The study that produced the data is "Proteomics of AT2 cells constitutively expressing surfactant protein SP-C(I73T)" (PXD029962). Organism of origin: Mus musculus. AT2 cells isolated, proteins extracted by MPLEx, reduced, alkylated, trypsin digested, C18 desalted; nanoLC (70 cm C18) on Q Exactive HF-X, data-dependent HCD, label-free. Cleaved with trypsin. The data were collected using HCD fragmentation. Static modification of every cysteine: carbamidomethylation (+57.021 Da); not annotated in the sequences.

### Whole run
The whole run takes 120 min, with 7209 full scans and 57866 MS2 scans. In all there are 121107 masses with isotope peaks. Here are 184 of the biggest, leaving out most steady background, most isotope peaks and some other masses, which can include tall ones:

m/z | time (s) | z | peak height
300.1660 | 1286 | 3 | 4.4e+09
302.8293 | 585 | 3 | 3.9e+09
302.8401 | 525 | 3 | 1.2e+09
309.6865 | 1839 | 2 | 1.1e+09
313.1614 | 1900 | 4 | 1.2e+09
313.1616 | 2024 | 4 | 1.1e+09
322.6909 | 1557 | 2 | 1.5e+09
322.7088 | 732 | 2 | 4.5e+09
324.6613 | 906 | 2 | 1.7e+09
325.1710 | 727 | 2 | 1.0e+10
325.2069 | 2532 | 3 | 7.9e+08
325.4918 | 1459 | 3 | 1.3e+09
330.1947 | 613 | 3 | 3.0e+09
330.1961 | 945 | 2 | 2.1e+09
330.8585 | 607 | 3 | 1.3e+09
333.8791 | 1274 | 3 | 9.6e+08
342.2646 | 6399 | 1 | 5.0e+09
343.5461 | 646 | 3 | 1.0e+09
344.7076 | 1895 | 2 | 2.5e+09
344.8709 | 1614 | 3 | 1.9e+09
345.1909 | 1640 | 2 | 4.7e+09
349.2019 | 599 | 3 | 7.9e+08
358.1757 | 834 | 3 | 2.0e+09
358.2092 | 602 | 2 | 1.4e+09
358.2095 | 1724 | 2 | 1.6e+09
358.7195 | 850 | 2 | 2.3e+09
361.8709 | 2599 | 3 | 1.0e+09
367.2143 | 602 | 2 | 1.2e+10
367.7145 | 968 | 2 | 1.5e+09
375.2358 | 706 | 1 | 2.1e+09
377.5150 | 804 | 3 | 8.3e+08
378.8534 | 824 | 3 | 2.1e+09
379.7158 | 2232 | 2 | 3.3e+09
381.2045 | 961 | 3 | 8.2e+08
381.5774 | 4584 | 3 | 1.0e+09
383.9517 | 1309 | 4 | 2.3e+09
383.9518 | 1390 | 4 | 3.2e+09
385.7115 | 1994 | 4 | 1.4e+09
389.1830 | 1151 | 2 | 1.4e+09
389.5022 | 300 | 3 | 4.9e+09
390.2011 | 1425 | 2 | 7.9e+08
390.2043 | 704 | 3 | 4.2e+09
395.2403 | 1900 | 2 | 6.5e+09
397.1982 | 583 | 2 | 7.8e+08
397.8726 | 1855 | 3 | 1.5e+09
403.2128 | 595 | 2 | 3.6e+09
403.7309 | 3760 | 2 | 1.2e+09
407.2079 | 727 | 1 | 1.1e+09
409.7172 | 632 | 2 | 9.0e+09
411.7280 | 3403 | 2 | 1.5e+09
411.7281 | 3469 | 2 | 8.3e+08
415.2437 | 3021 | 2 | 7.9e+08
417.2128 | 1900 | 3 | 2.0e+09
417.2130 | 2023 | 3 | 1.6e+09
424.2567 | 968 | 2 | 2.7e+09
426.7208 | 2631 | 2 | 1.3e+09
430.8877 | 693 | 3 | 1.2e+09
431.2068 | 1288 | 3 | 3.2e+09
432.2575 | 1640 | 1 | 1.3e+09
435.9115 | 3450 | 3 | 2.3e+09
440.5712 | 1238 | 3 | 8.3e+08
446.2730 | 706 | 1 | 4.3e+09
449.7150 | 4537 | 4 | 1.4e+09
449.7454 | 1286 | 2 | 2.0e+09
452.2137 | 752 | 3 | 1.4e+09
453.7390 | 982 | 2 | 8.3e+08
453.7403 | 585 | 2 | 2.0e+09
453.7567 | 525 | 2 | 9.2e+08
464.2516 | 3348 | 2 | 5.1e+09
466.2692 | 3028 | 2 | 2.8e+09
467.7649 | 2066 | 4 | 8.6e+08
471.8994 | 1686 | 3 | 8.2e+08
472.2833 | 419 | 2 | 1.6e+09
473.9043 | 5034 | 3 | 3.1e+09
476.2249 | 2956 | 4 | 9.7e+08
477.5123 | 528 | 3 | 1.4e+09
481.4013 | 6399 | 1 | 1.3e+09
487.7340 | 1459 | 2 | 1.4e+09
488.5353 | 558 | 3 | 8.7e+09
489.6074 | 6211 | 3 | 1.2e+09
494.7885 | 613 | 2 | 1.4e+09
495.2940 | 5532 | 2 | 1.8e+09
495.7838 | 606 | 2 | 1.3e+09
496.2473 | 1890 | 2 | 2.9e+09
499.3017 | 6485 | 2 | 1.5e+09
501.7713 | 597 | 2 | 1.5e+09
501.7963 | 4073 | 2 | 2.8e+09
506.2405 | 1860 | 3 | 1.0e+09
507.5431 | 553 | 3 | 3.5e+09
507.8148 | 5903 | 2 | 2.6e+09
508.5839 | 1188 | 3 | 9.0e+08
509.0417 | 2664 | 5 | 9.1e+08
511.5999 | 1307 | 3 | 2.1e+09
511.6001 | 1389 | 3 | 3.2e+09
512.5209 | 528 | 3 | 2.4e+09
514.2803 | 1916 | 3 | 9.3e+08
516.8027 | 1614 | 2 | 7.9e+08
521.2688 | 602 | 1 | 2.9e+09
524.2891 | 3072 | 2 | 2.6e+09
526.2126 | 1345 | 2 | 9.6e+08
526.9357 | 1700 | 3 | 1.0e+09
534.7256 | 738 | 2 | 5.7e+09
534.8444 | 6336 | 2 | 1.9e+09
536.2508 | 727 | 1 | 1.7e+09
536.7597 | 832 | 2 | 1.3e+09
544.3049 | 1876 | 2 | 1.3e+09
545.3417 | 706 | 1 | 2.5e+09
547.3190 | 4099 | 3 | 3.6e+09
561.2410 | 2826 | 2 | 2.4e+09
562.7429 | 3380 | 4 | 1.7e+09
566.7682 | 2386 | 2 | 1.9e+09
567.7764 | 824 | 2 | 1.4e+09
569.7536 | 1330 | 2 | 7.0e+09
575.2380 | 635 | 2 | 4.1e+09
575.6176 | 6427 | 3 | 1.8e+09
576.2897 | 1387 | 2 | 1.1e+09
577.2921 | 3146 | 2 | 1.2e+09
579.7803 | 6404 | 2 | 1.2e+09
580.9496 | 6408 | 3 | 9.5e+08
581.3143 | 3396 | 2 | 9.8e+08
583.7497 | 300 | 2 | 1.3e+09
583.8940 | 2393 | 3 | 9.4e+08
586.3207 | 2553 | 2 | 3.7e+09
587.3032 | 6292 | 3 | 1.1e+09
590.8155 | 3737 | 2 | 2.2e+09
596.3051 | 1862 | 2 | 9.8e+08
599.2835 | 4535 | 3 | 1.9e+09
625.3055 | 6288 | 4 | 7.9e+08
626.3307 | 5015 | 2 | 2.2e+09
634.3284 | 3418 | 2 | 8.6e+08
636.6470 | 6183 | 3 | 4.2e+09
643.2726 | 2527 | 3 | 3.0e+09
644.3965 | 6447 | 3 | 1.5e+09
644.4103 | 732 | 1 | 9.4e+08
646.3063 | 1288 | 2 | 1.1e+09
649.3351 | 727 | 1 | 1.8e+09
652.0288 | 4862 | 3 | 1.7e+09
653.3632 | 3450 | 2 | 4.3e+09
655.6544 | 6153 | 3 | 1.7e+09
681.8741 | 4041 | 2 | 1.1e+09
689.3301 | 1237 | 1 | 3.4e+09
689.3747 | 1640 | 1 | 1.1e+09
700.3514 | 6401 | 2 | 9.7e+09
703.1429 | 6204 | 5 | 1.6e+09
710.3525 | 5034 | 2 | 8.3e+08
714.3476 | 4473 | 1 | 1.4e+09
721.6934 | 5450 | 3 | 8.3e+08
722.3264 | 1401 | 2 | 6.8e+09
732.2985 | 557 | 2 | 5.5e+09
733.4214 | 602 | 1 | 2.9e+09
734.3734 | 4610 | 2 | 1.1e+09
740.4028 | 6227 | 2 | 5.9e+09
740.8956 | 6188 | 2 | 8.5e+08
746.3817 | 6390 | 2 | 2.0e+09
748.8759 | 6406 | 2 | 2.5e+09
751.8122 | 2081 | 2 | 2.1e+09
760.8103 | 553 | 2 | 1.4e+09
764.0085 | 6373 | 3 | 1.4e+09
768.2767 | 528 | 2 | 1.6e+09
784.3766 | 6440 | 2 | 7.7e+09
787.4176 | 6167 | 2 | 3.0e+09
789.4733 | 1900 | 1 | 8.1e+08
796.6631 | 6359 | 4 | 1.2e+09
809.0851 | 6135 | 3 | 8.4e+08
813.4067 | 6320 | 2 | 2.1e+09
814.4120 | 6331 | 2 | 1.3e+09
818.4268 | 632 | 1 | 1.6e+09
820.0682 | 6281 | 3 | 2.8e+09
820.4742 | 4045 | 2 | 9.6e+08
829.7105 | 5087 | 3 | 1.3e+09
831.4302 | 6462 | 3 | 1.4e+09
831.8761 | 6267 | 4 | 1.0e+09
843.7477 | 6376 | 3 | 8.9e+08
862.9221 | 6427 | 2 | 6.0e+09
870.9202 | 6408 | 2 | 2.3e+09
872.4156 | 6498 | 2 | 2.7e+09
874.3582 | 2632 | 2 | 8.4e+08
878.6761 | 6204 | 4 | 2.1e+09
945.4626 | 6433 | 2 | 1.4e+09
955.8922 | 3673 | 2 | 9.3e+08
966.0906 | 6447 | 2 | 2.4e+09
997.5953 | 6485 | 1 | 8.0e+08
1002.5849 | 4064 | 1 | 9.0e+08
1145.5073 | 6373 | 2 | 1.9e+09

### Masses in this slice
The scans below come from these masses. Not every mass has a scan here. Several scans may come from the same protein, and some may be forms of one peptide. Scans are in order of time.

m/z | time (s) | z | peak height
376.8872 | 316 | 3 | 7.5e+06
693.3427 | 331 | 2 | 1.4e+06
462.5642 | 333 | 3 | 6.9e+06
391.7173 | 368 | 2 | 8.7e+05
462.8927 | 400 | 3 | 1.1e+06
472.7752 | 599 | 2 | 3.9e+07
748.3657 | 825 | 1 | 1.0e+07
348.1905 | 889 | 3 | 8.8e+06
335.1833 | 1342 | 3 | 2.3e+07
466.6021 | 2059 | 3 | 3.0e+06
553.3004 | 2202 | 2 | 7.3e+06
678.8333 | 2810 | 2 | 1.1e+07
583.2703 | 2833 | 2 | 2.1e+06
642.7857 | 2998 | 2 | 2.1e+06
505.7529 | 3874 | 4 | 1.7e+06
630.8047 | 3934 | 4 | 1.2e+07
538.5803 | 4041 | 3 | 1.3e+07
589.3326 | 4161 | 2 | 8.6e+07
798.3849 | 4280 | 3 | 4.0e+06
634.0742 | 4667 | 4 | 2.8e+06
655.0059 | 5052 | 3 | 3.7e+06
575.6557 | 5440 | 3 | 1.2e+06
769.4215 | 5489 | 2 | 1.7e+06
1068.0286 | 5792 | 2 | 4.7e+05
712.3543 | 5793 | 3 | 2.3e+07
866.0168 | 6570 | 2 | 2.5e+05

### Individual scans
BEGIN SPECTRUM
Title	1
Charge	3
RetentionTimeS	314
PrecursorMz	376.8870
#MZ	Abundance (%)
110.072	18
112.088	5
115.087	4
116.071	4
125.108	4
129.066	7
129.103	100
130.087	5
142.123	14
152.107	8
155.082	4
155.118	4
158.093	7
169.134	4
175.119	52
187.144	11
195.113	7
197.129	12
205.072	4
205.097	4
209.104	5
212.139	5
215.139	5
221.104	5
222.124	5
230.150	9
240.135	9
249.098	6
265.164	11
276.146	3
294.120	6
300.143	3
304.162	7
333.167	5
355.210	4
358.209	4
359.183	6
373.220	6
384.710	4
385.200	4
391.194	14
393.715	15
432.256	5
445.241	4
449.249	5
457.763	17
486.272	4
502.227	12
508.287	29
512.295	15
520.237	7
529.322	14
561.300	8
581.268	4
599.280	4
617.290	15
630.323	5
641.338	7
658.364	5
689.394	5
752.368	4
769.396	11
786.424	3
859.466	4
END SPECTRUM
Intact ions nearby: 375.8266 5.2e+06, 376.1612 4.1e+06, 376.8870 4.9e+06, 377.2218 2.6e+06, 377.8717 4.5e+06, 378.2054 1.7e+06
Candidates:
1) LTKQEPTRR	90%
From: High mobility group nucleosome-binding domain-containing protein 3 (Hmgn3, Q9DCB1)
Fragment assignments: 112.088 [imm(R-NH3)], 158.093 [y(1)-NH3], 175.119 [y(1)], 187.144 [a(2)], 197.129 [b(2)-H2O], 215.139 [b(2)], 265.164 [y(4)++], 355.210 [internal PTR], 358.209 [internal TKQ], 384.710 [y(6)-H2O++], 385.200 [y(6)-NH3++], 393.715 [y(6)++], 449.249 [y(7)-NH3++], 457.763 [y(7)++], 508.287 [y(8)++], 512.295 [y(4)-NH3], 529.322 [y(4)], 641.338 [y(5)-NH3], 658.364 [y(5)], 769.396 [y(6)-NH3], 786.424 [y(6)]

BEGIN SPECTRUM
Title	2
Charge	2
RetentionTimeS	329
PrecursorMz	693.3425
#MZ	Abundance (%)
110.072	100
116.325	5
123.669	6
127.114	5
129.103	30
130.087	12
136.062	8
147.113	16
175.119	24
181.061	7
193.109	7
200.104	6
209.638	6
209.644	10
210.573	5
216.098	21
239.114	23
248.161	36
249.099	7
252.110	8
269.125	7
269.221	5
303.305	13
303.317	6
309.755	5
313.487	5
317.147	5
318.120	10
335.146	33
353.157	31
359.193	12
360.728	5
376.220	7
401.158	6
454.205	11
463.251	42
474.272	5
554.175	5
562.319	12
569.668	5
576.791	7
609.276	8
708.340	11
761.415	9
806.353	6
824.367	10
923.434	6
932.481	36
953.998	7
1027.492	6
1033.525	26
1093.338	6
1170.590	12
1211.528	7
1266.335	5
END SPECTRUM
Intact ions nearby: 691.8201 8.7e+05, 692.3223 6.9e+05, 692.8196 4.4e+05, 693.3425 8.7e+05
Candidates:
1) SQHTGNAQVSQTK	99%
From: ATP-dependent RNA helicase DDX1 (Ddx1, Q91VR5)
Fragment assignments: 110.072 [imm(H)], 129.103 [y(1)-H2O], 130.087 [y(1)-NH3], 147.113 [y(1)], 200.104 [internal AQ], 216.098 [b(2)], 239.114 [internal HT], 248.161 [y(2)], 317.147 [internal SQT], 335.146 [b(3)-H2O], 353.157 [b(3)], 359.193 [y(3)-NH3], 376.220 [y(3)], 454.205 [b(4)], 463.251 [y(4)], 562.319 [y(5)], 576.791 [y(11)-H2O++], 761.415 [y(7)], 806.353 [b(8)-H2O], 824.367 [b(8)], 923.434 [b(9)], 932.481 [y(9)], 1033.525 [y(10)], 1170.590 [y(11)]

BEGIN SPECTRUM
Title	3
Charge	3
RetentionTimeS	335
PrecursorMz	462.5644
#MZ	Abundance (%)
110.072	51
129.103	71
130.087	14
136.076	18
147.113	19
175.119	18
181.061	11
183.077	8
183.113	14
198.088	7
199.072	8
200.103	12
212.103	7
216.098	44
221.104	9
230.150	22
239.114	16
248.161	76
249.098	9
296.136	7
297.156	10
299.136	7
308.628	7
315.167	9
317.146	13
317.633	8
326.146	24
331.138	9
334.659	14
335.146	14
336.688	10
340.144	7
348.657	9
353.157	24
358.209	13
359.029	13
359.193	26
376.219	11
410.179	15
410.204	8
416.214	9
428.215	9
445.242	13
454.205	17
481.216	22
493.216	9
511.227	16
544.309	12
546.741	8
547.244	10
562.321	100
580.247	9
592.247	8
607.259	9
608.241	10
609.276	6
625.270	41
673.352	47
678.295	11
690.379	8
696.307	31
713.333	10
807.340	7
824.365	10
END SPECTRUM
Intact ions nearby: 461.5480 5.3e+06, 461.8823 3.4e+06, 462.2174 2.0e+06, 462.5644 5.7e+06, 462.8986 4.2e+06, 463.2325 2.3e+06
Same neutral mass as scan 2, at another charge and at about the same time. Recurring here: that scan's b(2), b(3), b(4), b(8), y(1), y(2), y(3) and y(5).
Candidates:
1) SQHTGNAQVSQTK	99%
From: ATP-dependent RNA helicase DDX1 (Ddx1, Q91VR5)
Fragment assignments: 110.072 [imm(H)], 129.103 [y(1)-H2O], 130.087 [y(1)-NH3], 147.113 [y(1)], 198.088 [b(2)-H2O], 199.072 [b(2)-NH3], 200.103 [internal AQ], 216.098 [b(2)], 221.104 [internal HT-H2O], 230.150 [y(2)-H2O], 239.114 [internal HT], 248.161 [y(2)], 296.136 [internal HTG], 297.156 [internal QVS-H2O], 299.136 [internal SQT-H2O], 315.167 [internal QVS], 317.146 [internal SQT], 335.146 [b(3)-H2O], 336.688 [y(6)-H2O++], 340.144 [b(7)-NH3++], 348.657 [b(7)++], 353.157 [b(3)], 358.209 [y(3)-H2O], 359.193 [y(3)-NH3], 376.219 [y(3)], 410.179 [internal HTGN], 416.214 [internal VSQT], 445.242 [y(4)-H2O], 454.205 [b(4)], 493.216 [b(5)-H2O], 511.227 [b(5)], 544.309 [y(5)-H2O], 562.321 [y(5)], 607.259 [b(6)-H2O], 608.241 [b(6)-NH3], 625.270 [b(6)], 673.352 [y(6)-NH3], 678.295 [b(7)-H2O], 690.379 [y(6)], 696.307 [b(7)], 807.340 [b(8)-NH3], 824.365 [b(8)]

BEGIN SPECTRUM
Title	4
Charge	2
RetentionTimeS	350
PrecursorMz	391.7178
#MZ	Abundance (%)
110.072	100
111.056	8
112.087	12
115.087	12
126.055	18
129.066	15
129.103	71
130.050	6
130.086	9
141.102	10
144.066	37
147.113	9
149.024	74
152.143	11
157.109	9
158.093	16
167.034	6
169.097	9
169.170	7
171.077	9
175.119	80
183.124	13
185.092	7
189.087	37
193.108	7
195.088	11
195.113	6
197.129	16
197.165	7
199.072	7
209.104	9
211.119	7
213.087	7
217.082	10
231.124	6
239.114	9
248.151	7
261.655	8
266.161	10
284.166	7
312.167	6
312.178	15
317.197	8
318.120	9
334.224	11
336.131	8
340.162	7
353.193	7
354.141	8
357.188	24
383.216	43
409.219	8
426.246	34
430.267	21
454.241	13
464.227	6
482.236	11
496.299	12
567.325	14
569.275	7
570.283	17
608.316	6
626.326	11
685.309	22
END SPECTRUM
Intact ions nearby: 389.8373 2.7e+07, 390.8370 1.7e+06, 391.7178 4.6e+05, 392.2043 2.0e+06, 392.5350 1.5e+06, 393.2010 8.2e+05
Candidates:
1) RAEPPGR	90%
From: Telomerase RNA component interacting RNase (Trir, Q9D735)
Fragment assignments: 112.087 [imm(R-NH3)], 157.109 [y(1)-H2O], 158.093 [y(1)-NH3], 175.119 [y(1)], 211.119 [b(2)-NH3], 312.167 [y(3)-NH3], 340.162 [b(3)-NH3], 357.188 [b(3)], 409.219 [y(4)-NH3], 426.246 [y(4)], 454.241 [b(4)], 608.316 [b(6)], 626.326 [y(6)]

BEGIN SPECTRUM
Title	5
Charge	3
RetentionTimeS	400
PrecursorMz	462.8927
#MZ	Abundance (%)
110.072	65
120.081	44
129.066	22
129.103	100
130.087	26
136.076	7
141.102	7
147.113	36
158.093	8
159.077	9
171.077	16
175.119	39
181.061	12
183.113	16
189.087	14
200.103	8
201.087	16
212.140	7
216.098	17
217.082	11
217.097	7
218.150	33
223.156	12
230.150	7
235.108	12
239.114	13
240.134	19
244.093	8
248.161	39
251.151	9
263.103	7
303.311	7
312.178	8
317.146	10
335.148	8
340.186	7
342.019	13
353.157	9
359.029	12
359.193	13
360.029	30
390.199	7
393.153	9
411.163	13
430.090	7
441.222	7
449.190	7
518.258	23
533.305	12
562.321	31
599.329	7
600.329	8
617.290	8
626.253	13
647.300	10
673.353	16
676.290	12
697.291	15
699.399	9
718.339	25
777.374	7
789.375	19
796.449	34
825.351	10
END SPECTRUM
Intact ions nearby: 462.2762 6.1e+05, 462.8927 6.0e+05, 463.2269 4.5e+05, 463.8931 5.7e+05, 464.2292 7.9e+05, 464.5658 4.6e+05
Compared with scan 3, the neutral mass is about 0.98 Da heavier. Recurring here: that scan's b(2), b(3), y(1), y(2) and y(5). Moved by the same mass: scan 3's b(6) to 626.253, b(7) to 697.291, b(8) to 825.351.
Candidates:
1) SQHTGN[Deamidated]AQVSQTK	95%
From: ATP-dependent RNA helicase DDX1 (Ddx1, Q91VR5)
Fragment assignments: 110.072 [imm(H)], 129.103 [y(1)-H2O], 130.087 [y(1)-NH3], 147.113 [y(1)], 216.098 [b(2)], 230.150 [y(2)-H2O], 244.093 [internal GN[Deamidated]A], 248.161 [y(2)], 317.146 [internal SQT], 335.148 [b(3)-H2O], 353.157 [b(3)], 359.193 [y(3)-NH3], 411.163 [internal HTGN[Deamidated]], 562.321 [y(5)], 626.253 [b(6)], 673.353 [y(6)-NH3], 697.291 [b(7)], 825.351 [b(8)]

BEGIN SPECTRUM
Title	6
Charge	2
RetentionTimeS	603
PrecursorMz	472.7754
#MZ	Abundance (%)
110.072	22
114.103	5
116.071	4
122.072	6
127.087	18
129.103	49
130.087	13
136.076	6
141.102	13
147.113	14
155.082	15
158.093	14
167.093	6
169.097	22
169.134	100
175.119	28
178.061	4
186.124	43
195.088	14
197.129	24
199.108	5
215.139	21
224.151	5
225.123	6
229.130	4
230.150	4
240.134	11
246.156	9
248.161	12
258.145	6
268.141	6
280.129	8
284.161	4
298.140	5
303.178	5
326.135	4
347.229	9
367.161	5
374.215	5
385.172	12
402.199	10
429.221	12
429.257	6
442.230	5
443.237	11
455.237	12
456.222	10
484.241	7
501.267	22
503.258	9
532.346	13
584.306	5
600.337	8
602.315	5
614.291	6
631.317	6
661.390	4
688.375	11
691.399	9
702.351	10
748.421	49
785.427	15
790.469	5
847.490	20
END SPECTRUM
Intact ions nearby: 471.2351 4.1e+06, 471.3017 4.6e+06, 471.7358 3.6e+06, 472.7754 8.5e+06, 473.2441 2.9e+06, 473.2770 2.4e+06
Candidates:
1) VPGKDTVTK	95%
From: Trifunctional enzyme subunit beta, mitochondrial (Hadhb, Q99JY0)
Fragment assignments: 129.103 [y(1)-H2O], 130.087 [y(1)-NH3], 147.113 [y(1)], 169.134 [a(2)], 197.129 [b(2)], 230.150 [y(2)-H2O], 240.134 [b(5)-H2O++], 248.161 [y(2)], 347.229 [y(3)], 402.199 [internal GKDT], 691.399 [y(6)], 748.421 [y(7)]

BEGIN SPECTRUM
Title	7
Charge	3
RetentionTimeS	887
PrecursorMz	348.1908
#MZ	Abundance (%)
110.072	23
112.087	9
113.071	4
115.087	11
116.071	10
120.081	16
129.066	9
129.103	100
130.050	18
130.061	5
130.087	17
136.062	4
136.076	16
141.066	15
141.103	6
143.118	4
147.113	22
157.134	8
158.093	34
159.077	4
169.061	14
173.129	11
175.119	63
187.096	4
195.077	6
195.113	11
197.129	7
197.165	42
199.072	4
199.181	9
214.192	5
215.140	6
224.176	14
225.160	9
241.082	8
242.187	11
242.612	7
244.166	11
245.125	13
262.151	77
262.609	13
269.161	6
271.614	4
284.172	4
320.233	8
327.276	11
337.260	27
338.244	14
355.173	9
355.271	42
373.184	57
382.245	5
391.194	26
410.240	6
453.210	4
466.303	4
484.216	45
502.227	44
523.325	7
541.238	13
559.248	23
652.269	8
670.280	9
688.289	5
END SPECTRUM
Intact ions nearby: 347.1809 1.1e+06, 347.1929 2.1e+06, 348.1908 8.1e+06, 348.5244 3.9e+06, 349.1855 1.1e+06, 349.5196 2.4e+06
Candidates:
1) KLLEGEE[Dehydrated]SR	70%
2) KLLEGE[Dehydrated]ESR	20%
From: Vimentin (Vim, P20152) (or a close relative)
Fragment assignments, assuming the first: 112.087 [imm(R-NH3)], 158.093 [y(1)-NH3], 175.119 [y(1)], 187.096 [y(3)++], 199.072 [internal E[Dehydrated]S], 214.192 [a(2)], 224.176 [b(2)-H2O], 225.160 [b(2)-NH3], 241.082 [internal EE[Dehydrated]], 242.187 [b(2)], 242.612 [y(4)-H2O++], 245.125 [y(2)-NH3], 262.151 [y(2)], 271.614 [y(5)-NH3++], 327.276 [a(3)], 337.260 [b(3)-H2O], 338.244 [b(3)-NH3], 355.173 [y(3)-H2O], 355.271 [b(3)], 373.184 [y(3)], 466.303 [b(4)-H2O], 484.216 [y(4)-H2O], 502.227 [y(4)], 523.325 [b(5)-H2O], 541.238 [y(5)-H2O], 559.248 [y(5)], 670.280 [y(6)-H2O], 688.289 [y(6)]

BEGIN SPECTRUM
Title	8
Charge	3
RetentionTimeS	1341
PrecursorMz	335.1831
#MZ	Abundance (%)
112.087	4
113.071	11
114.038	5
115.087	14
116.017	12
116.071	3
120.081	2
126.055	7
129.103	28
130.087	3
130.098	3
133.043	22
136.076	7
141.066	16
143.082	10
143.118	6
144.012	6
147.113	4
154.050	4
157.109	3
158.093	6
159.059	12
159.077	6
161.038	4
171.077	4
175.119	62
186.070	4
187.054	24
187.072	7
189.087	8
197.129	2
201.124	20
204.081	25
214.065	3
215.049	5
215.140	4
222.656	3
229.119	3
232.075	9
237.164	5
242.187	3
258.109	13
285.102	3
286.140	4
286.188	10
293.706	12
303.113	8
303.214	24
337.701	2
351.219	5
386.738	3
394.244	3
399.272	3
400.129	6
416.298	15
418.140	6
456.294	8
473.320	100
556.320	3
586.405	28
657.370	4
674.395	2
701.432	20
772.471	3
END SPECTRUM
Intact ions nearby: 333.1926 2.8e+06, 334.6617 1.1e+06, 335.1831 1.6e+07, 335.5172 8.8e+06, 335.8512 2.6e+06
Candidates:
1) CAADLGLKR	99%
From: Adenosine 5'-monophosphoramidase HINT1 (Hint1, P70349)
Fragment assignments: 112.087 [imm(R-NH3)], 115.087 [internal AA-CO], 133.043 [a(1)], 143.082 [internal AA], 157.109 [y(1)-H2O], 158.093 [y(1)-NH3], 159.077 [internal AD-CO], 175.119 [y(1)], 187.072 [internal AD], 201.124 [internal DL-CO], 204.081 [a(2)], 214.065 [b(2)-H2O], 229.119 [internal DL], 232.075 [b(2)], 237.164 [y(4)++], 242.187 [internal LK], 258.109 [internal AAD], 285.102 [b(3)-H2O], 286.140 [internal DLG], 286.188 [y(2)-NH3], 293.706 [y(5)++], 303.113 [b(3)], 303.214 [y(2)], 351.219 [y(6)++], 386.738 [y(7)++], 399.272 [y(3)-NH3], 400.129 [b(4)-H2O], 416.298 [y(3)], 418.140 [b(4)], 456.294 [y(4)-NH3], 473.320 [y(4)], 586.405 [y(5)], 701.432 [y(6)], 772.471 [y(7)]

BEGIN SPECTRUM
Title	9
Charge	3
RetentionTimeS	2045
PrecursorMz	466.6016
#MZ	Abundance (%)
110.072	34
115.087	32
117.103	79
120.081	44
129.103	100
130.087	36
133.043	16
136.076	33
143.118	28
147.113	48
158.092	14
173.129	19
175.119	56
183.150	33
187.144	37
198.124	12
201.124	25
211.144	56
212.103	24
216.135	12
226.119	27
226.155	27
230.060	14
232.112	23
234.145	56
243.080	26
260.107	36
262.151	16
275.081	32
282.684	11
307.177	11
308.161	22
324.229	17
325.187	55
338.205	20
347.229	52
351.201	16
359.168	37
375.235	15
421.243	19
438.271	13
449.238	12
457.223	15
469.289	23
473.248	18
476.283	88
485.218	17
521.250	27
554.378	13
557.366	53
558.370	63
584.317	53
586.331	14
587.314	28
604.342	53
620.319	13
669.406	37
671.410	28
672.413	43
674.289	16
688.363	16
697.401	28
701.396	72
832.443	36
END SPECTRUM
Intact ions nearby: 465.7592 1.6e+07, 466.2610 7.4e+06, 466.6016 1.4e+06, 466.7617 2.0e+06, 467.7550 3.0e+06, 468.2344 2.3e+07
Candidates:
1) DSRPKLPQTLSR	99%
From: Anterior gradient protein 2 homolog (Agr2, O88312)
Fragment assignments: 158.092 [y(1)-NH3], 175.119 [y(1)], 262.151 [y(2)], 351.201 [y(6)++], 359.168 [b(3)], 375.235 [y(3)], 469.289 [internal SRPK], 476.283 [y(4)], 584.317 [b(5)], 586.331 [y(5)-H2O], 587.314 [y(5)-NH3], 604.342 [y(5)], 669.406 [a(6)], 697.401 [b(6)], 701.396 [y(6)]

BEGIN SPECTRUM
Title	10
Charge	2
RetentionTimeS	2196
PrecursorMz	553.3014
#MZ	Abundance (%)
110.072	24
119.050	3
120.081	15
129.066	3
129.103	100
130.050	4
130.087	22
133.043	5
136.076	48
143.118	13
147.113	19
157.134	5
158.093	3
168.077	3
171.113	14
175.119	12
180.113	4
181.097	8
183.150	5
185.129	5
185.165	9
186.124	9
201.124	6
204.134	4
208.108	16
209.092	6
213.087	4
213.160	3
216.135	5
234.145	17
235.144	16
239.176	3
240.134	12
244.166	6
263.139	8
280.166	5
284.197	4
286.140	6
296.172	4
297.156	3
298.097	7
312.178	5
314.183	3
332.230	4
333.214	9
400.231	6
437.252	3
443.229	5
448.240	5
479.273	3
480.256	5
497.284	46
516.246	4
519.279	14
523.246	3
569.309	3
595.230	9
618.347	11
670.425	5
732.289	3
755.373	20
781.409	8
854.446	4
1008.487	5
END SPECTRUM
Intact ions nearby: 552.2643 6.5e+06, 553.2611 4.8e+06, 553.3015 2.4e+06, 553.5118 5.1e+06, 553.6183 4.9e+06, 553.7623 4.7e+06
Candidates:
1) QPVYVADVSK	99%
From: NADH dehydrogenase [ubiquinone] 1 alpha subcomplex subunit 9, mitochondrial (Ndufa9, Q9DC69)
Fragment assignments: 129.103 [y(1)-H2O], 130.087 [y(1)-NH3], 136.076 [imm(Y)], 147.113 [y(1)], 208.108 [b(2)-H2O], 209.092 [b(2)-NH3], 216.135 [y(2)-H2O], 234.145 [y(2)], 286.140 [internal VAD], 333.214 [y(3)], 448.240 [y(4)], 519.279 [y(5)], 569.309 [b(5)-H2O], 618.347 [y(6)], 755.373 [b(7)-H2O], 781.409 [y(7)], 854.446 [b(8)-H2O]

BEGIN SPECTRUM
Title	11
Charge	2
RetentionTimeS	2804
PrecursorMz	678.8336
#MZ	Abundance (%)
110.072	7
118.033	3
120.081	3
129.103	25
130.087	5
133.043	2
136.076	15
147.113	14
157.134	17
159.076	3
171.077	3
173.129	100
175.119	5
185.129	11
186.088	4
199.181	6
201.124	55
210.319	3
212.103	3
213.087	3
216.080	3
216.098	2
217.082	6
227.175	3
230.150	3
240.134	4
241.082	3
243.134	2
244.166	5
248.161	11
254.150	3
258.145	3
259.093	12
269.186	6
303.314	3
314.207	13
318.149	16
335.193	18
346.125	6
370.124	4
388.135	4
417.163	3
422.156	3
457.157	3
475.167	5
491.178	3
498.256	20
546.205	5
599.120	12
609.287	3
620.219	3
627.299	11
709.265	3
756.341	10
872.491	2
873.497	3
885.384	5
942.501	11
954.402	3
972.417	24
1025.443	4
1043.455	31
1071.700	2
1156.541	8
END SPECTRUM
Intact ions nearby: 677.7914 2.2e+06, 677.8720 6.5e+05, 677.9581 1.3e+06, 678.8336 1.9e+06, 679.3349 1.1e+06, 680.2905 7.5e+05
Candidates:
1) SLIASEEEYSTK	99%
From: Isoform 2 of Tropomyosin beta chain (Tpm2, P58774-2)
Fragment assignments: 129.103 [y(1)-H2O], 130.087 [y(1)-NH3], 136.076 [imm(Y)], 147.113 [y(1)], 157.134 [internal IA-CO], 159.076 [internal AS], 173.129 [a(2)], 185.129 [internal IA], 199.181 [internal LI-CO], 201.124 [b(2)], 217.082 [internal SE], 227.175 [internal LI], 230.150 [y(2)-H2O], 241.082 [internal EE-H2O], 248.161 [y(2)], 259.093 [internal EE], 314.207 [b(3)], 335.193 [y(3)], 346.125 [internal SEE], 370.124 [internal EEE-H2O], 388.135 [internal EEE], 417.163 [internal ASEE], 422.156 [internal EEY], 475.167 [internal SEEE], 498.256 [y(4)], 609.287 [y(5)-H2O], 627.299 [y(5)], 756.341 [y(6)], 885.384 [y(7)], 954.402 [y(8)-H2O], 972.417 [y(8)], 1025.443 [y(9)-H2O], 1043.455 [y(9)], 1156.541 [y(10)]

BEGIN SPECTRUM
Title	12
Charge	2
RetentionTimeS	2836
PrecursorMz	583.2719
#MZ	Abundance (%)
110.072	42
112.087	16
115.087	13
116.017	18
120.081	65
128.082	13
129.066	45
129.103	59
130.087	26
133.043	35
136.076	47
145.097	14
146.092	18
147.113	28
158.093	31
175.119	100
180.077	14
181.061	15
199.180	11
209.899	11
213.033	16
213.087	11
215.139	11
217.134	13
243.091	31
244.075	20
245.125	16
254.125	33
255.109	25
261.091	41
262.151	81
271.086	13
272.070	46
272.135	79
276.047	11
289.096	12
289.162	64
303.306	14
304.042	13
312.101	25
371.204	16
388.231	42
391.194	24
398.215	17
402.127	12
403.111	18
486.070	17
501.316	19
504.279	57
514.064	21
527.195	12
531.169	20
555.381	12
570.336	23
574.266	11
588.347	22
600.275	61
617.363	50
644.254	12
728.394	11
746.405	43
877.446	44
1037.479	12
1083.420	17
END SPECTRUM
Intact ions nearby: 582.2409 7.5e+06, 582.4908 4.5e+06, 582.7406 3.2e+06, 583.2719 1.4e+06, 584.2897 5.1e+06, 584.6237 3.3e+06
Candidates:
1) QCMEIIESR	99%
From: GA-binding protein subunit beta-1 (Gabpb1, Q00420)
Fragment assignments: 112.087 [imm(R-NH3)], 133.043 [imm(C(cam))], 158.093 [y(1)-NH3], 175.119 [y(1)], 245.125 [y(2)-NH3], 262.151 [y(2)], 271.086 [b(2)-H2O], 272.070 [b(2)-NH3], 289.096 [b(2)], 391.194 [y(3)], 402.127 [b(3)-H2O], 403.111 [b(3)-NH3], 504.279 [y(4)], 531.169 [b(4)-H2O], 574.266 [p-H2O++], 617.363 [y(5)], 644.254 [b(5)-H2O], 728.394 [y(6)-H2O], 746.405 [y(6)], 877.446 [y(7)], 1037.479 [y(8)]

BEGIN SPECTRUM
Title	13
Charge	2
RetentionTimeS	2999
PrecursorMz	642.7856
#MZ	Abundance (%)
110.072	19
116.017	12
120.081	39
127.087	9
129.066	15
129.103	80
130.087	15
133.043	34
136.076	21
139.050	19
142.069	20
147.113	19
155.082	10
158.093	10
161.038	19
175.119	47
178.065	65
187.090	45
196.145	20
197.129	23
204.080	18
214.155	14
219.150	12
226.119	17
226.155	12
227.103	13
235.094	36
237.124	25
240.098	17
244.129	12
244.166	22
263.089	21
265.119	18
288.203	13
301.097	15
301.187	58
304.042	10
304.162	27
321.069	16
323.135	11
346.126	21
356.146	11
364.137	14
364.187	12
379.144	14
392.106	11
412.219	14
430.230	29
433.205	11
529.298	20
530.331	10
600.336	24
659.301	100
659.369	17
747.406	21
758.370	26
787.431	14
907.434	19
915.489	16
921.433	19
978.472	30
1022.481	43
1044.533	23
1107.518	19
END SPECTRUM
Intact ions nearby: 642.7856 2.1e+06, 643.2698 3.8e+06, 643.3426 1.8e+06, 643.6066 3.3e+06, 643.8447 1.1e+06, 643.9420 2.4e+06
Candidates:
1) MMTYVPEEER	99%
From: Torsin-3A (Tor3a, Q9ER38)
Fragment assignments: 136.076 [imm(Y)], 158.093 [y(1)-NH3], 175.119 [y(1)], 235.094 [a(2)], 263.089 [b(2)], 304.162 [y(2)], 346.126 [b(3)-H2O], 356.146 [internal PEE], 364.137 [b(3)], 364.187 [internal TYV], 433.205 [y(3)], 659.301 [y(5)], 758.370 [y(6)], 921.433 [y(7)], 1022.481 [y(8)]
Probably co-isolated: CCAADDKEACFAVEGPK [z=3] - 147.113 [y(1)], 244.166 [y(2)], 301.187 [y(3)], 321.069 [b(2)], 392.106 [b(3)], 430.230 [y(4)], 529.298 [y(5)], 600.336 [y(6)], 747.406 [y(7)], 907.434 [y(8)], 978.472 [y(9)], 1107.518 [y(10)]

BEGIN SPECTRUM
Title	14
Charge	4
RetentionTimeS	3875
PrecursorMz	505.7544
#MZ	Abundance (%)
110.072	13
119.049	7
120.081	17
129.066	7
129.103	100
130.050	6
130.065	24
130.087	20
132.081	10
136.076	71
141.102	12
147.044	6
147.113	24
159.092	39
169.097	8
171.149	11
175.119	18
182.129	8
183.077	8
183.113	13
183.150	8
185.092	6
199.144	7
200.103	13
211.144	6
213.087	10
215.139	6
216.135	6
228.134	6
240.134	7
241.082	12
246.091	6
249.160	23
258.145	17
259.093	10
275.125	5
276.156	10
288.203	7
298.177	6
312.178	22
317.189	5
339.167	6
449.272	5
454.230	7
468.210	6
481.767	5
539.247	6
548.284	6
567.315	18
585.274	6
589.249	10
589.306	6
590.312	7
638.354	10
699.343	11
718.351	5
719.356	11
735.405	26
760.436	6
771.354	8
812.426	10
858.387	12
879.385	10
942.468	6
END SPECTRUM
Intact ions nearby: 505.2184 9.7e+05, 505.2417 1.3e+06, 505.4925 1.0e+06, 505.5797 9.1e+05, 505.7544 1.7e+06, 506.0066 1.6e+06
Candidates:
1) QVEEAEEEIDRLESSKK at M+1	90%
From: Cingulin-like protein 1 (Cgnl1, Q6AW69)
Fragment assignments: 129.103 [y(1)-H2O], 130.087 [y(1)-NH3], 147.113 [y(1)], 216.135 [y(4)-H2O++], 228.134 [b(2)], 339.167 [b(3)-H2O], 449.272 [y(4)], 468.210 [b(4)-H2O], 481.767 [y(8)++], 539.247 [b(5)-H2O]

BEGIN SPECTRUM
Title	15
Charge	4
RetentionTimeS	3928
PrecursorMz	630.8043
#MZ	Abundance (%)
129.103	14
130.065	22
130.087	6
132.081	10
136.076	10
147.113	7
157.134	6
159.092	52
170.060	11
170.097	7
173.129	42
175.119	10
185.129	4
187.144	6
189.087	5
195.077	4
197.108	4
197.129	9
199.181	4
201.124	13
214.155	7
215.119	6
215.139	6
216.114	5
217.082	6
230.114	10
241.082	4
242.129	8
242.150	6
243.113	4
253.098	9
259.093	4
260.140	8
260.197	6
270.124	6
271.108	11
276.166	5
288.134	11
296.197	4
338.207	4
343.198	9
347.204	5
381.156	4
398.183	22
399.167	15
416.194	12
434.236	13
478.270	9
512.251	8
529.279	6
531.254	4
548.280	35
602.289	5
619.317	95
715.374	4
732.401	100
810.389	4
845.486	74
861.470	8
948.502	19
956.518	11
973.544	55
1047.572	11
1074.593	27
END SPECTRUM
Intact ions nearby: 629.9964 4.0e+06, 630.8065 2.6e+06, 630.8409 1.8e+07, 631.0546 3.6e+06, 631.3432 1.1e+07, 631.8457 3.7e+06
Candidates:
1) SLIASEEEYSTKEDKYEEEIK	60%
From: Isoform 2 of Tropomyosin beta chain (Tpm2, P58774-2), if the peptide is right
Fragment assignments: 129.103 [y(1)-H2O], 130.087 [y(1)-NH3], 136.076 [imm(Y)], 147.113 [y(1)], 173.129 [a(2)], 201.124 [b(2)], 260.197 [y(2)], 296.197 [b(3)-H2O], 810.389 [y(6)]
Probably co-isolated: WTQLLANSATR [z=2] - 175.119 [y(1)], 276.166 [y(2)], 288.134 [b(2)], 347.204 [y(3)], 416.194 [b(3)], 434.236 [y(4)], 529.279 [b(4)], 548.280 [y(5)], 619.317 [y(6)], 732.401 [y(7)], 845.486 [y(8)], 973.544 [y(9)], 1074.593 [y(10)]

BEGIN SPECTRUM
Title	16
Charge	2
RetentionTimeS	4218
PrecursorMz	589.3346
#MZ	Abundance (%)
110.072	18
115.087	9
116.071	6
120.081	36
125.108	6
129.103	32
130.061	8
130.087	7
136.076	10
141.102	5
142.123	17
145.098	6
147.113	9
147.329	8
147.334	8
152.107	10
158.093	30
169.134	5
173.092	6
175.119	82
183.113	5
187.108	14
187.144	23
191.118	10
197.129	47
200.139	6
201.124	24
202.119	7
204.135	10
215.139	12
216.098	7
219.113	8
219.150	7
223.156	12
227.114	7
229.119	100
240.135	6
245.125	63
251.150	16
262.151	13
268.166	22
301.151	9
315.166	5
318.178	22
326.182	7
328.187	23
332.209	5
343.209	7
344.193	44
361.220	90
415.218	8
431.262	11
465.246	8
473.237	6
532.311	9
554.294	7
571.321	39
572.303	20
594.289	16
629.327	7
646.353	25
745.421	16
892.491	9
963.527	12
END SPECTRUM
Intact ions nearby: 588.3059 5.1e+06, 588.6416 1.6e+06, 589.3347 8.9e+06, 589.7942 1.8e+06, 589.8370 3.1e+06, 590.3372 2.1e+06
Candidates:
1) LTAFVNTLNGK	99%
From: 26S proteasome non-ATPase regulatory subunit 4 (Psmd4, O35226)
Fragment assignments: 120.081 [imm(F)], 129.103 [y(1)-H2O], 130.087 [y(1)-NH3], 147.113 [y(1)], 187.108 [y(2)-NH3], 187.144 [a(2)], 197.129 [b(2)-H2O], 204.135 [y(2)], 215.139 [b(2)], 268.166 [b(3)-H2O], 301.151 [y(3)-NH3], 315.166 [y(6)-NH3++], 318.178 [y(3)], 431.262 [y(4)], 532.311 [b(5)], 629.327 [b(6)-NH3], 646.353 [b(6)], 745.421 [y(7)], 892.491 [y(8)], 963.527 [y(9)]

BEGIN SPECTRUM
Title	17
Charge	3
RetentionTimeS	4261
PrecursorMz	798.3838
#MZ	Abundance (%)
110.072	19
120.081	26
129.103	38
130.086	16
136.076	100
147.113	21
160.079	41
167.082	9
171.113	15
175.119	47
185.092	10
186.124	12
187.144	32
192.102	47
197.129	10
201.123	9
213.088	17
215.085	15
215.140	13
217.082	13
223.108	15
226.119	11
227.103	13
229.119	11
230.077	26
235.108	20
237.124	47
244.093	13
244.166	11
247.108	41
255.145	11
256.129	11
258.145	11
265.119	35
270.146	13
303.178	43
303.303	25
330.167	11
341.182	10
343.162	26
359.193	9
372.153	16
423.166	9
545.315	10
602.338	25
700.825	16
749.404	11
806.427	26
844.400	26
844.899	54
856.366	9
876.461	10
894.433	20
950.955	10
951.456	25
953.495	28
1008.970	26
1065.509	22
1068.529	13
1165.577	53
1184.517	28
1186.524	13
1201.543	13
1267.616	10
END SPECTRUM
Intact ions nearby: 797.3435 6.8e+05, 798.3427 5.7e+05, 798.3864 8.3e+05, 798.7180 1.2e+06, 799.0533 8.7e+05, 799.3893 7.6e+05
Candidates:
1) YTIDNVSSLAQPEEEEREQR	90%
From: Tectonic-like complex member MKS1 (Mks1, Q5SW45)
Fragment assignments: 136.076 [imm(Y)], 175.119 [y(1)], 237.124 [a(2)], 247.108 [b(2)-H2O], 265.119 [b(2)], 303.178 [y(2)], 330.167 [internal TID], 343.162 [internal IDN], 359.193 [internal SSLA], 700.825 [y(11)++], 844.400 [y(14)++], 950.955 [y(16)++], 1184.517 [y(9)-NH3], 1201.543 [y(9)]

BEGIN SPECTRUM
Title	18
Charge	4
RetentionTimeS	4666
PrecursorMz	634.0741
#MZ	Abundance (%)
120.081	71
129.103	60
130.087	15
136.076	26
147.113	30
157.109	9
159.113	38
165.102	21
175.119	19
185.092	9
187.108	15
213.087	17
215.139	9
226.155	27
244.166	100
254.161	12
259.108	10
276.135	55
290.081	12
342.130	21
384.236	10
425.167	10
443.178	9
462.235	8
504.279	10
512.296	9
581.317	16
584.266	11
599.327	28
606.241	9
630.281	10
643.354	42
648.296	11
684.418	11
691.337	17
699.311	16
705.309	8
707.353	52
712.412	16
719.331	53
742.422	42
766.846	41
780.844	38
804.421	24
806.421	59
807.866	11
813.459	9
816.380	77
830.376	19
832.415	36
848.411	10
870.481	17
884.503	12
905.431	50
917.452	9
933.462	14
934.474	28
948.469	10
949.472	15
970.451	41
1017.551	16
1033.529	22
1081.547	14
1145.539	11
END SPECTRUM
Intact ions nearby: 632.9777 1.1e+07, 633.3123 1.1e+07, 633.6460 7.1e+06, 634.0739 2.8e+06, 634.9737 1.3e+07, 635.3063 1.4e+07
Candidates:
1) RQVQSLTCEVDALKGTNESLER	90%
From: Vimentin (Vim, P20152)
Fragment assignments: 157.109 [y(1)-H2O], 175.119 [y(1)], 384.236 [b(3)], 504.279 [y(4)], 512.296 [b(4)], 581.317 [b(5)-H2O], 599.327 [b(5)], 684.418 [a(6)], 712.412 [b(6)], 806.421 [b(14)-NH3++], 813.459 [b(7)], 848.411 [y(7)], 905.431 [y(8)], 1033.529 [y(9)]

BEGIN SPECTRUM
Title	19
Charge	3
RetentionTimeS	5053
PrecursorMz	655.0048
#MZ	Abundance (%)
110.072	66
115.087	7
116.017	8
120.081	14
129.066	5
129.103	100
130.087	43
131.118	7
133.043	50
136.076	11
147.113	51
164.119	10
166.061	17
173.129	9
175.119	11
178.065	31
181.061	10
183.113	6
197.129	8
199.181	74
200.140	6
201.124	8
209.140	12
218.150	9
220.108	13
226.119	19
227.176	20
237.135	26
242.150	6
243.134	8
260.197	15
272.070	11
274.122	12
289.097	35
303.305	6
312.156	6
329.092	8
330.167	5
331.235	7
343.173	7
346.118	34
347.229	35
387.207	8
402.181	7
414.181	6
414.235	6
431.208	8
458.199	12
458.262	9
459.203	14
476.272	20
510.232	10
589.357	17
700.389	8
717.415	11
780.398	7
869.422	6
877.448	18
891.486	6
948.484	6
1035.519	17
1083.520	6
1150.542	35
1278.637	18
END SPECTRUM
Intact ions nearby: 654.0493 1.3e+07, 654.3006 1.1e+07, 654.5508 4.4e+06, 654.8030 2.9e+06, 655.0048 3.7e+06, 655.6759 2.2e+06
Candidates:
1) ILCQGLKDSACQLESLK	99%
From: Ribonuclease inhibitor (Rnh1, Q91VI7)
Fragment assignments: 129.103 [y(1)-H2O], 130.087 [y(1)-NH3], 133.043 [imm(C(cam))], 147.113 [y(1)], 199.181 [a(2)], 227.176 [b(2)], 260.197 [y(2)], 312.156 [internal LES-H2O], 330.167 [internal LES], 346.118 [internal CQG], 347.229 [y(3)], 387.207 [b(3)], 402.181 [internal LCQ], 414.235 [internal GLKD], 458.262 [y(4)-H2O], 459.203 [internal LCQG], 476.272 [y(4)], 589.357 [y(5)], 700.389 [y(6)-NH3], 717.415 [y(6)], 780.398 [y(14)-NH3++], 877.448 [y(7)], 948.484 [y(8)], 1035.519 [y(9)], 1150.542 [y(10)], 1278.637 [y(11)]

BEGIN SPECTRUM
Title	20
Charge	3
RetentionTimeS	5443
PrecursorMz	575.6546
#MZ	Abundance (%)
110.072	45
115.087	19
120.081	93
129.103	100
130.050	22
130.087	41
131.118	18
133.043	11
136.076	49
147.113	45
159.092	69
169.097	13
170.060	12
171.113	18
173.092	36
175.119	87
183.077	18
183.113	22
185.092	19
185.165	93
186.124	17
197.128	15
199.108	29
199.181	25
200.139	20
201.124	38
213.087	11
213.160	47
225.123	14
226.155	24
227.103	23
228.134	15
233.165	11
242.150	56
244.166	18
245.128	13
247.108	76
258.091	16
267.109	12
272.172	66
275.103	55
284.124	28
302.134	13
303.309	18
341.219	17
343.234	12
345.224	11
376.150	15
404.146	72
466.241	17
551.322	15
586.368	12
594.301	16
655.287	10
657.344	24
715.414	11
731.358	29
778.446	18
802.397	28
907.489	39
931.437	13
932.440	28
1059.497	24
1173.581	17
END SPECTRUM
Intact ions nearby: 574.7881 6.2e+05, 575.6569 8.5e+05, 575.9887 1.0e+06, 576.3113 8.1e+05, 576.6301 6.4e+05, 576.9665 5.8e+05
Candidates:
1) VLLQVLQEAHQQYR	99%
From: Sperm-associated antigen 17 (Spag17, Q5S003)
Fragment assignments: 110.072 [imm(H)], 136.076 [imm(Y)], 175.119 [y(1)], 185.165 [a(2)], 213.160 [b(2)], 341.219 [internal LQV], 466.241 [y(3)], 594.301 [y(4)], 731.358 [y(5)], 802.397 [y(6)], 931.437 [y(7)], 1059.497 [y(8)]

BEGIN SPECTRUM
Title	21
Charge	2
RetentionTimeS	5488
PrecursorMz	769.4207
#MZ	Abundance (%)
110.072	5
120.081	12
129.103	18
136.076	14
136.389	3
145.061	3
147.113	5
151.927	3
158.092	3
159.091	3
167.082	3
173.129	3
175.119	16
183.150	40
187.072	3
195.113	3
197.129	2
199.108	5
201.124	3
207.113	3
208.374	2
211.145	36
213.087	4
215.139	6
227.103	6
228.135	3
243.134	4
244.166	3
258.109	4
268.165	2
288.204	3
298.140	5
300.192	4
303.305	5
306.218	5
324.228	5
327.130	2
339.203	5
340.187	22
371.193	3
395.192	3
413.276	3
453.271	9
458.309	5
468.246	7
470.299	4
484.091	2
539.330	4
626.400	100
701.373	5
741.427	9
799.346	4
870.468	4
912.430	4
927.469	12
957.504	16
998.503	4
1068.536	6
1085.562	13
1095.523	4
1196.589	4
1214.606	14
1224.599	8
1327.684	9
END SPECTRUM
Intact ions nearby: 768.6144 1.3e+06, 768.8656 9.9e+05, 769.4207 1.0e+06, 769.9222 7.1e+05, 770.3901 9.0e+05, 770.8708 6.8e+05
Candidates:
1) LPLEQSEDPAGLIR	99%
From: Peptide-N(4)-(N-acetyl-beta-glucosaminyl)asparagine amidase (Ngly1, Q9JI78)
Fragment assignments: 158.092 [y(1)-NH3], 175.119 [y(1)], 183.150 [a(2)], 211.145 [b(2)], 213.087 [internal DP], 215.139 [internal LE-CO], 243.134 [internal LE], 258.109 [internal EQ], 288.204 [y(2)], 306.218 [b(3)-H2O], 324.228 [b(3)], 339.203 [internal PAGL], 340.187 [internal PLE], 371.193 [internal LEQ], 453.271 [b(4)], 458.309 [y(4)], 468.246 [internal PLEQ], 626.400 [y(6)], 741.427 [y(7)], 870.468 [y(8)], 912.430 [b(8)], 957.504 [y(9)], 1068.536 [y(10)-NH3], 1085.562 [y(10)], 1196.589 [y(11)-H2O], 1214.606 [y(11)], 1327.684 [y(12)]

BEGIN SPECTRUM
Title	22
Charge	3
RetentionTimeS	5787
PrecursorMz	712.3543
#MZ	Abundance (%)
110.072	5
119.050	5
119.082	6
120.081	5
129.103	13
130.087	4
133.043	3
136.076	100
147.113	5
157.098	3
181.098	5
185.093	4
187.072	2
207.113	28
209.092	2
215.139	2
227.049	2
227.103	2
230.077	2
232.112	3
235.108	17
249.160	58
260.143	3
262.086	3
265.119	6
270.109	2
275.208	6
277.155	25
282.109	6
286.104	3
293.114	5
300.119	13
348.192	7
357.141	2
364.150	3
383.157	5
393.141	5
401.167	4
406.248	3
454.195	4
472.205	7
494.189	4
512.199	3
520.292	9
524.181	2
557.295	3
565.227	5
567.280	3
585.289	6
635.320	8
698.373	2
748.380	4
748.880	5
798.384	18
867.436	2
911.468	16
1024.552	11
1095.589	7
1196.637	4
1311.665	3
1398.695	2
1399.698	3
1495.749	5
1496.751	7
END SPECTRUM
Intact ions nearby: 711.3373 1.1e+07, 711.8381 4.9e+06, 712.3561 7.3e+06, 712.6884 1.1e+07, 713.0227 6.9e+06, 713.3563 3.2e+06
Candidates:
1) LYAYEPSDTALLYDNMKK	99%
From: Anterior gradient protein 2 homolog (Agr2, O88312)
Fragment assignments: 129.103 [y(1)-H2O], 130.087 [y(1)-NH3], 136.076 [imm(Y)], 147.113 [y(1)], 157.098 [internal PS-CO], 185.093 [internal PS], 207.113 [internal YA-CO], 209.092 [internal EP-H2O], 227.103 [internal EP], 230.077 [internal DN], 235.108 [internal YA], 249.160 [a(2)], 260.143 [internal MK], 265.119 [internal YE-CO], 275.208 [y(2)], 277.155 [b(2)], 282.109 [internal PSD-H2O], 293.114 [internal YE], 300.119 [internal PSD], 348.192 [b(3)], 364.150 [internal AYE], 393.141 [internal YDN], 401.167 [internal PSDT], 406.248 [y(3)], 472.205 [internal PSDTA], 520.292 [y(4)], 524.181 [internal YDNM], 585.289 [internal PSDTAL], 635.320 [y(5)], 748.380 [y(13)++], 748.880 [y(13)++ isotope], 798.384 [y(6)], 911.468 [y(7)], 1024.552 [y(8)], 1095.589 [y(9)], 1196.637 [y(10)], 1311.665 [y(11)], 1398.695 [y(12)], 1399.698 [y(12) isotope], 1495.749 [y(13)], 1496.751 [y(13) isotope]

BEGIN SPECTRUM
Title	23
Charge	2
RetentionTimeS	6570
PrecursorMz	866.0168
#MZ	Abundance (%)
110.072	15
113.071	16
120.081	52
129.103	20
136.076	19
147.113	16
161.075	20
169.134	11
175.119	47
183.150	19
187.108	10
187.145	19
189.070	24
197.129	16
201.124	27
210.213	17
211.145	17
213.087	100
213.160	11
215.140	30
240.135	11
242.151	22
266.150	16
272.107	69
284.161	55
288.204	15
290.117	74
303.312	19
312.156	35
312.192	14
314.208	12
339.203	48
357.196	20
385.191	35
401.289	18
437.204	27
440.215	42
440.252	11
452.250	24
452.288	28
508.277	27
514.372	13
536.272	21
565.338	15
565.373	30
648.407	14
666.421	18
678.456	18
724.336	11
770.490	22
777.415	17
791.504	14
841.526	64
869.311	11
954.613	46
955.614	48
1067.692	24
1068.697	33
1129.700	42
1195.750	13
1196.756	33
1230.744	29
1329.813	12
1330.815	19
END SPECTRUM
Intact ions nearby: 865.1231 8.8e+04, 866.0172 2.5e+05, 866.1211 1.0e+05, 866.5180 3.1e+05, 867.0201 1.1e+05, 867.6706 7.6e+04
Candidates:
1) [Gln->pyro-Glu]-QLPDVQLLAQQLLLR	99%
From: Prostaglandin G/H synthase 1 (Ptgs1, P22437)
Fragment assignments: 175.119 [y(1)], 197.129 [a(2)], 288.204 [y(2)], 312.156 [internal PDV], 401.289 [y(3)], 437.204 [b(4)], 440.215 [internal PDVQ], 508.277 [a(5)], 514.372 [y(4)], 536.272 [b(5)], 770.490 [y(6)], 777.415 [b(7)], 841.526 [y(7)], 954.613 [y(8)], 955.614 [y(8) isotope], 1067.692 [y(9)], 1195.750 [y(10)]

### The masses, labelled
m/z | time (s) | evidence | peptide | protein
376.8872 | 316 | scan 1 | LTKQEPTRR | Hmgn3
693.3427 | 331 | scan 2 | SQHTGNAQVSQTK | Ddx1
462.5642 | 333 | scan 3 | SQHTGNAQVSQTK | Ddx1
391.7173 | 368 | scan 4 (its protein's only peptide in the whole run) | RAEPPGR | Trir (rests on one peptide)
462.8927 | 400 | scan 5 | SQHTGN[Deamidated]AQVSQTK | Ddx1
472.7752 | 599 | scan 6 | VPGKDTVTK | Hadhb
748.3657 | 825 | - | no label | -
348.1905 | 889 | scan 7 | KLLEGEE[Dehydrated]SR (site uncertain) | Vim (or a close relative)
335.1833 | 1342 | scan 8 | CAADLGLKR | Hint1
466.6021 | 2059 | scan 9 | DSRPKLPQTLSR | Agr2
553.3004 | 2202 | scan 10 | QPVYVADVSK | Ndufa9
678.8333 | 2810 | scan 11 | SLIASEEEYSTK | Tpm2
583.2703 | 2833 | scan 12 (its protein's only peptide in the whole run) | QCMEIIESR | Gabpb1 (rests on one peptide)
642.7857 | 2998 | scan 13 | MMTYVPEEER | Tor3a
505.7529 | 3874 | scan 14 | QVEEAEEEIDRLESSKK at M+1 | Cgnl1
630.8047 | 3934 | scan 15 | SLIASEEEYSTKEDKYEEEIK (uncertain) | Tpm2, if the peptide is right
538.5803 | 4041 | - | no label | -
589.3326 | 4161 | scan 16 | LTAFVNTLNGK | Psmd4
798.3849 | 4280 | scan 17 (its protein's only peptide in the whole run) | YTIDNVSSLAQPEEEEREQR | Mks1 (rests on one peptide)
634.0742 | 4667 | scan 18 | RQVQSLTCEVDALKGTNESLER | Vim
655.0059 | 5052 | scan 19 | ILCQGLKDSACQLESLK | Rnh1
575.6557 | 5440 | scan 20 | VLLQVLQEAHQQYR | Spag17
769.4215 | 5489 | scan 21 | LPLEQSEDPAGLIR | Ngly1
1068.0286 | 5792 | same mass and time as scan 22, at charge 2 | LYAYEPSDTALLYDNMKK | Agr2
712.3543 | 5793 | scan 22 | LYAYEPSDTALLYDNMKK | Agr2
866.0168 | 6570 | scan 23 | [Gln->pyro-Glu]-QLPDVQLLAQQLLLR | Ptgs1

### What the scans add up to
- Scans 7 and 18: 2 peptides of Vimentin (Vim, P20152). These scans cover residues 321-342 and 402-410 of its 466 residues. 1 of the peptides could also come from a close relative.
- Scans 9 and 22: 2 peptides of Anterior gradient protein 2 homolog (Agr2, O88312). These scans cover residues 35-46 and 149-166 of its 175 residues.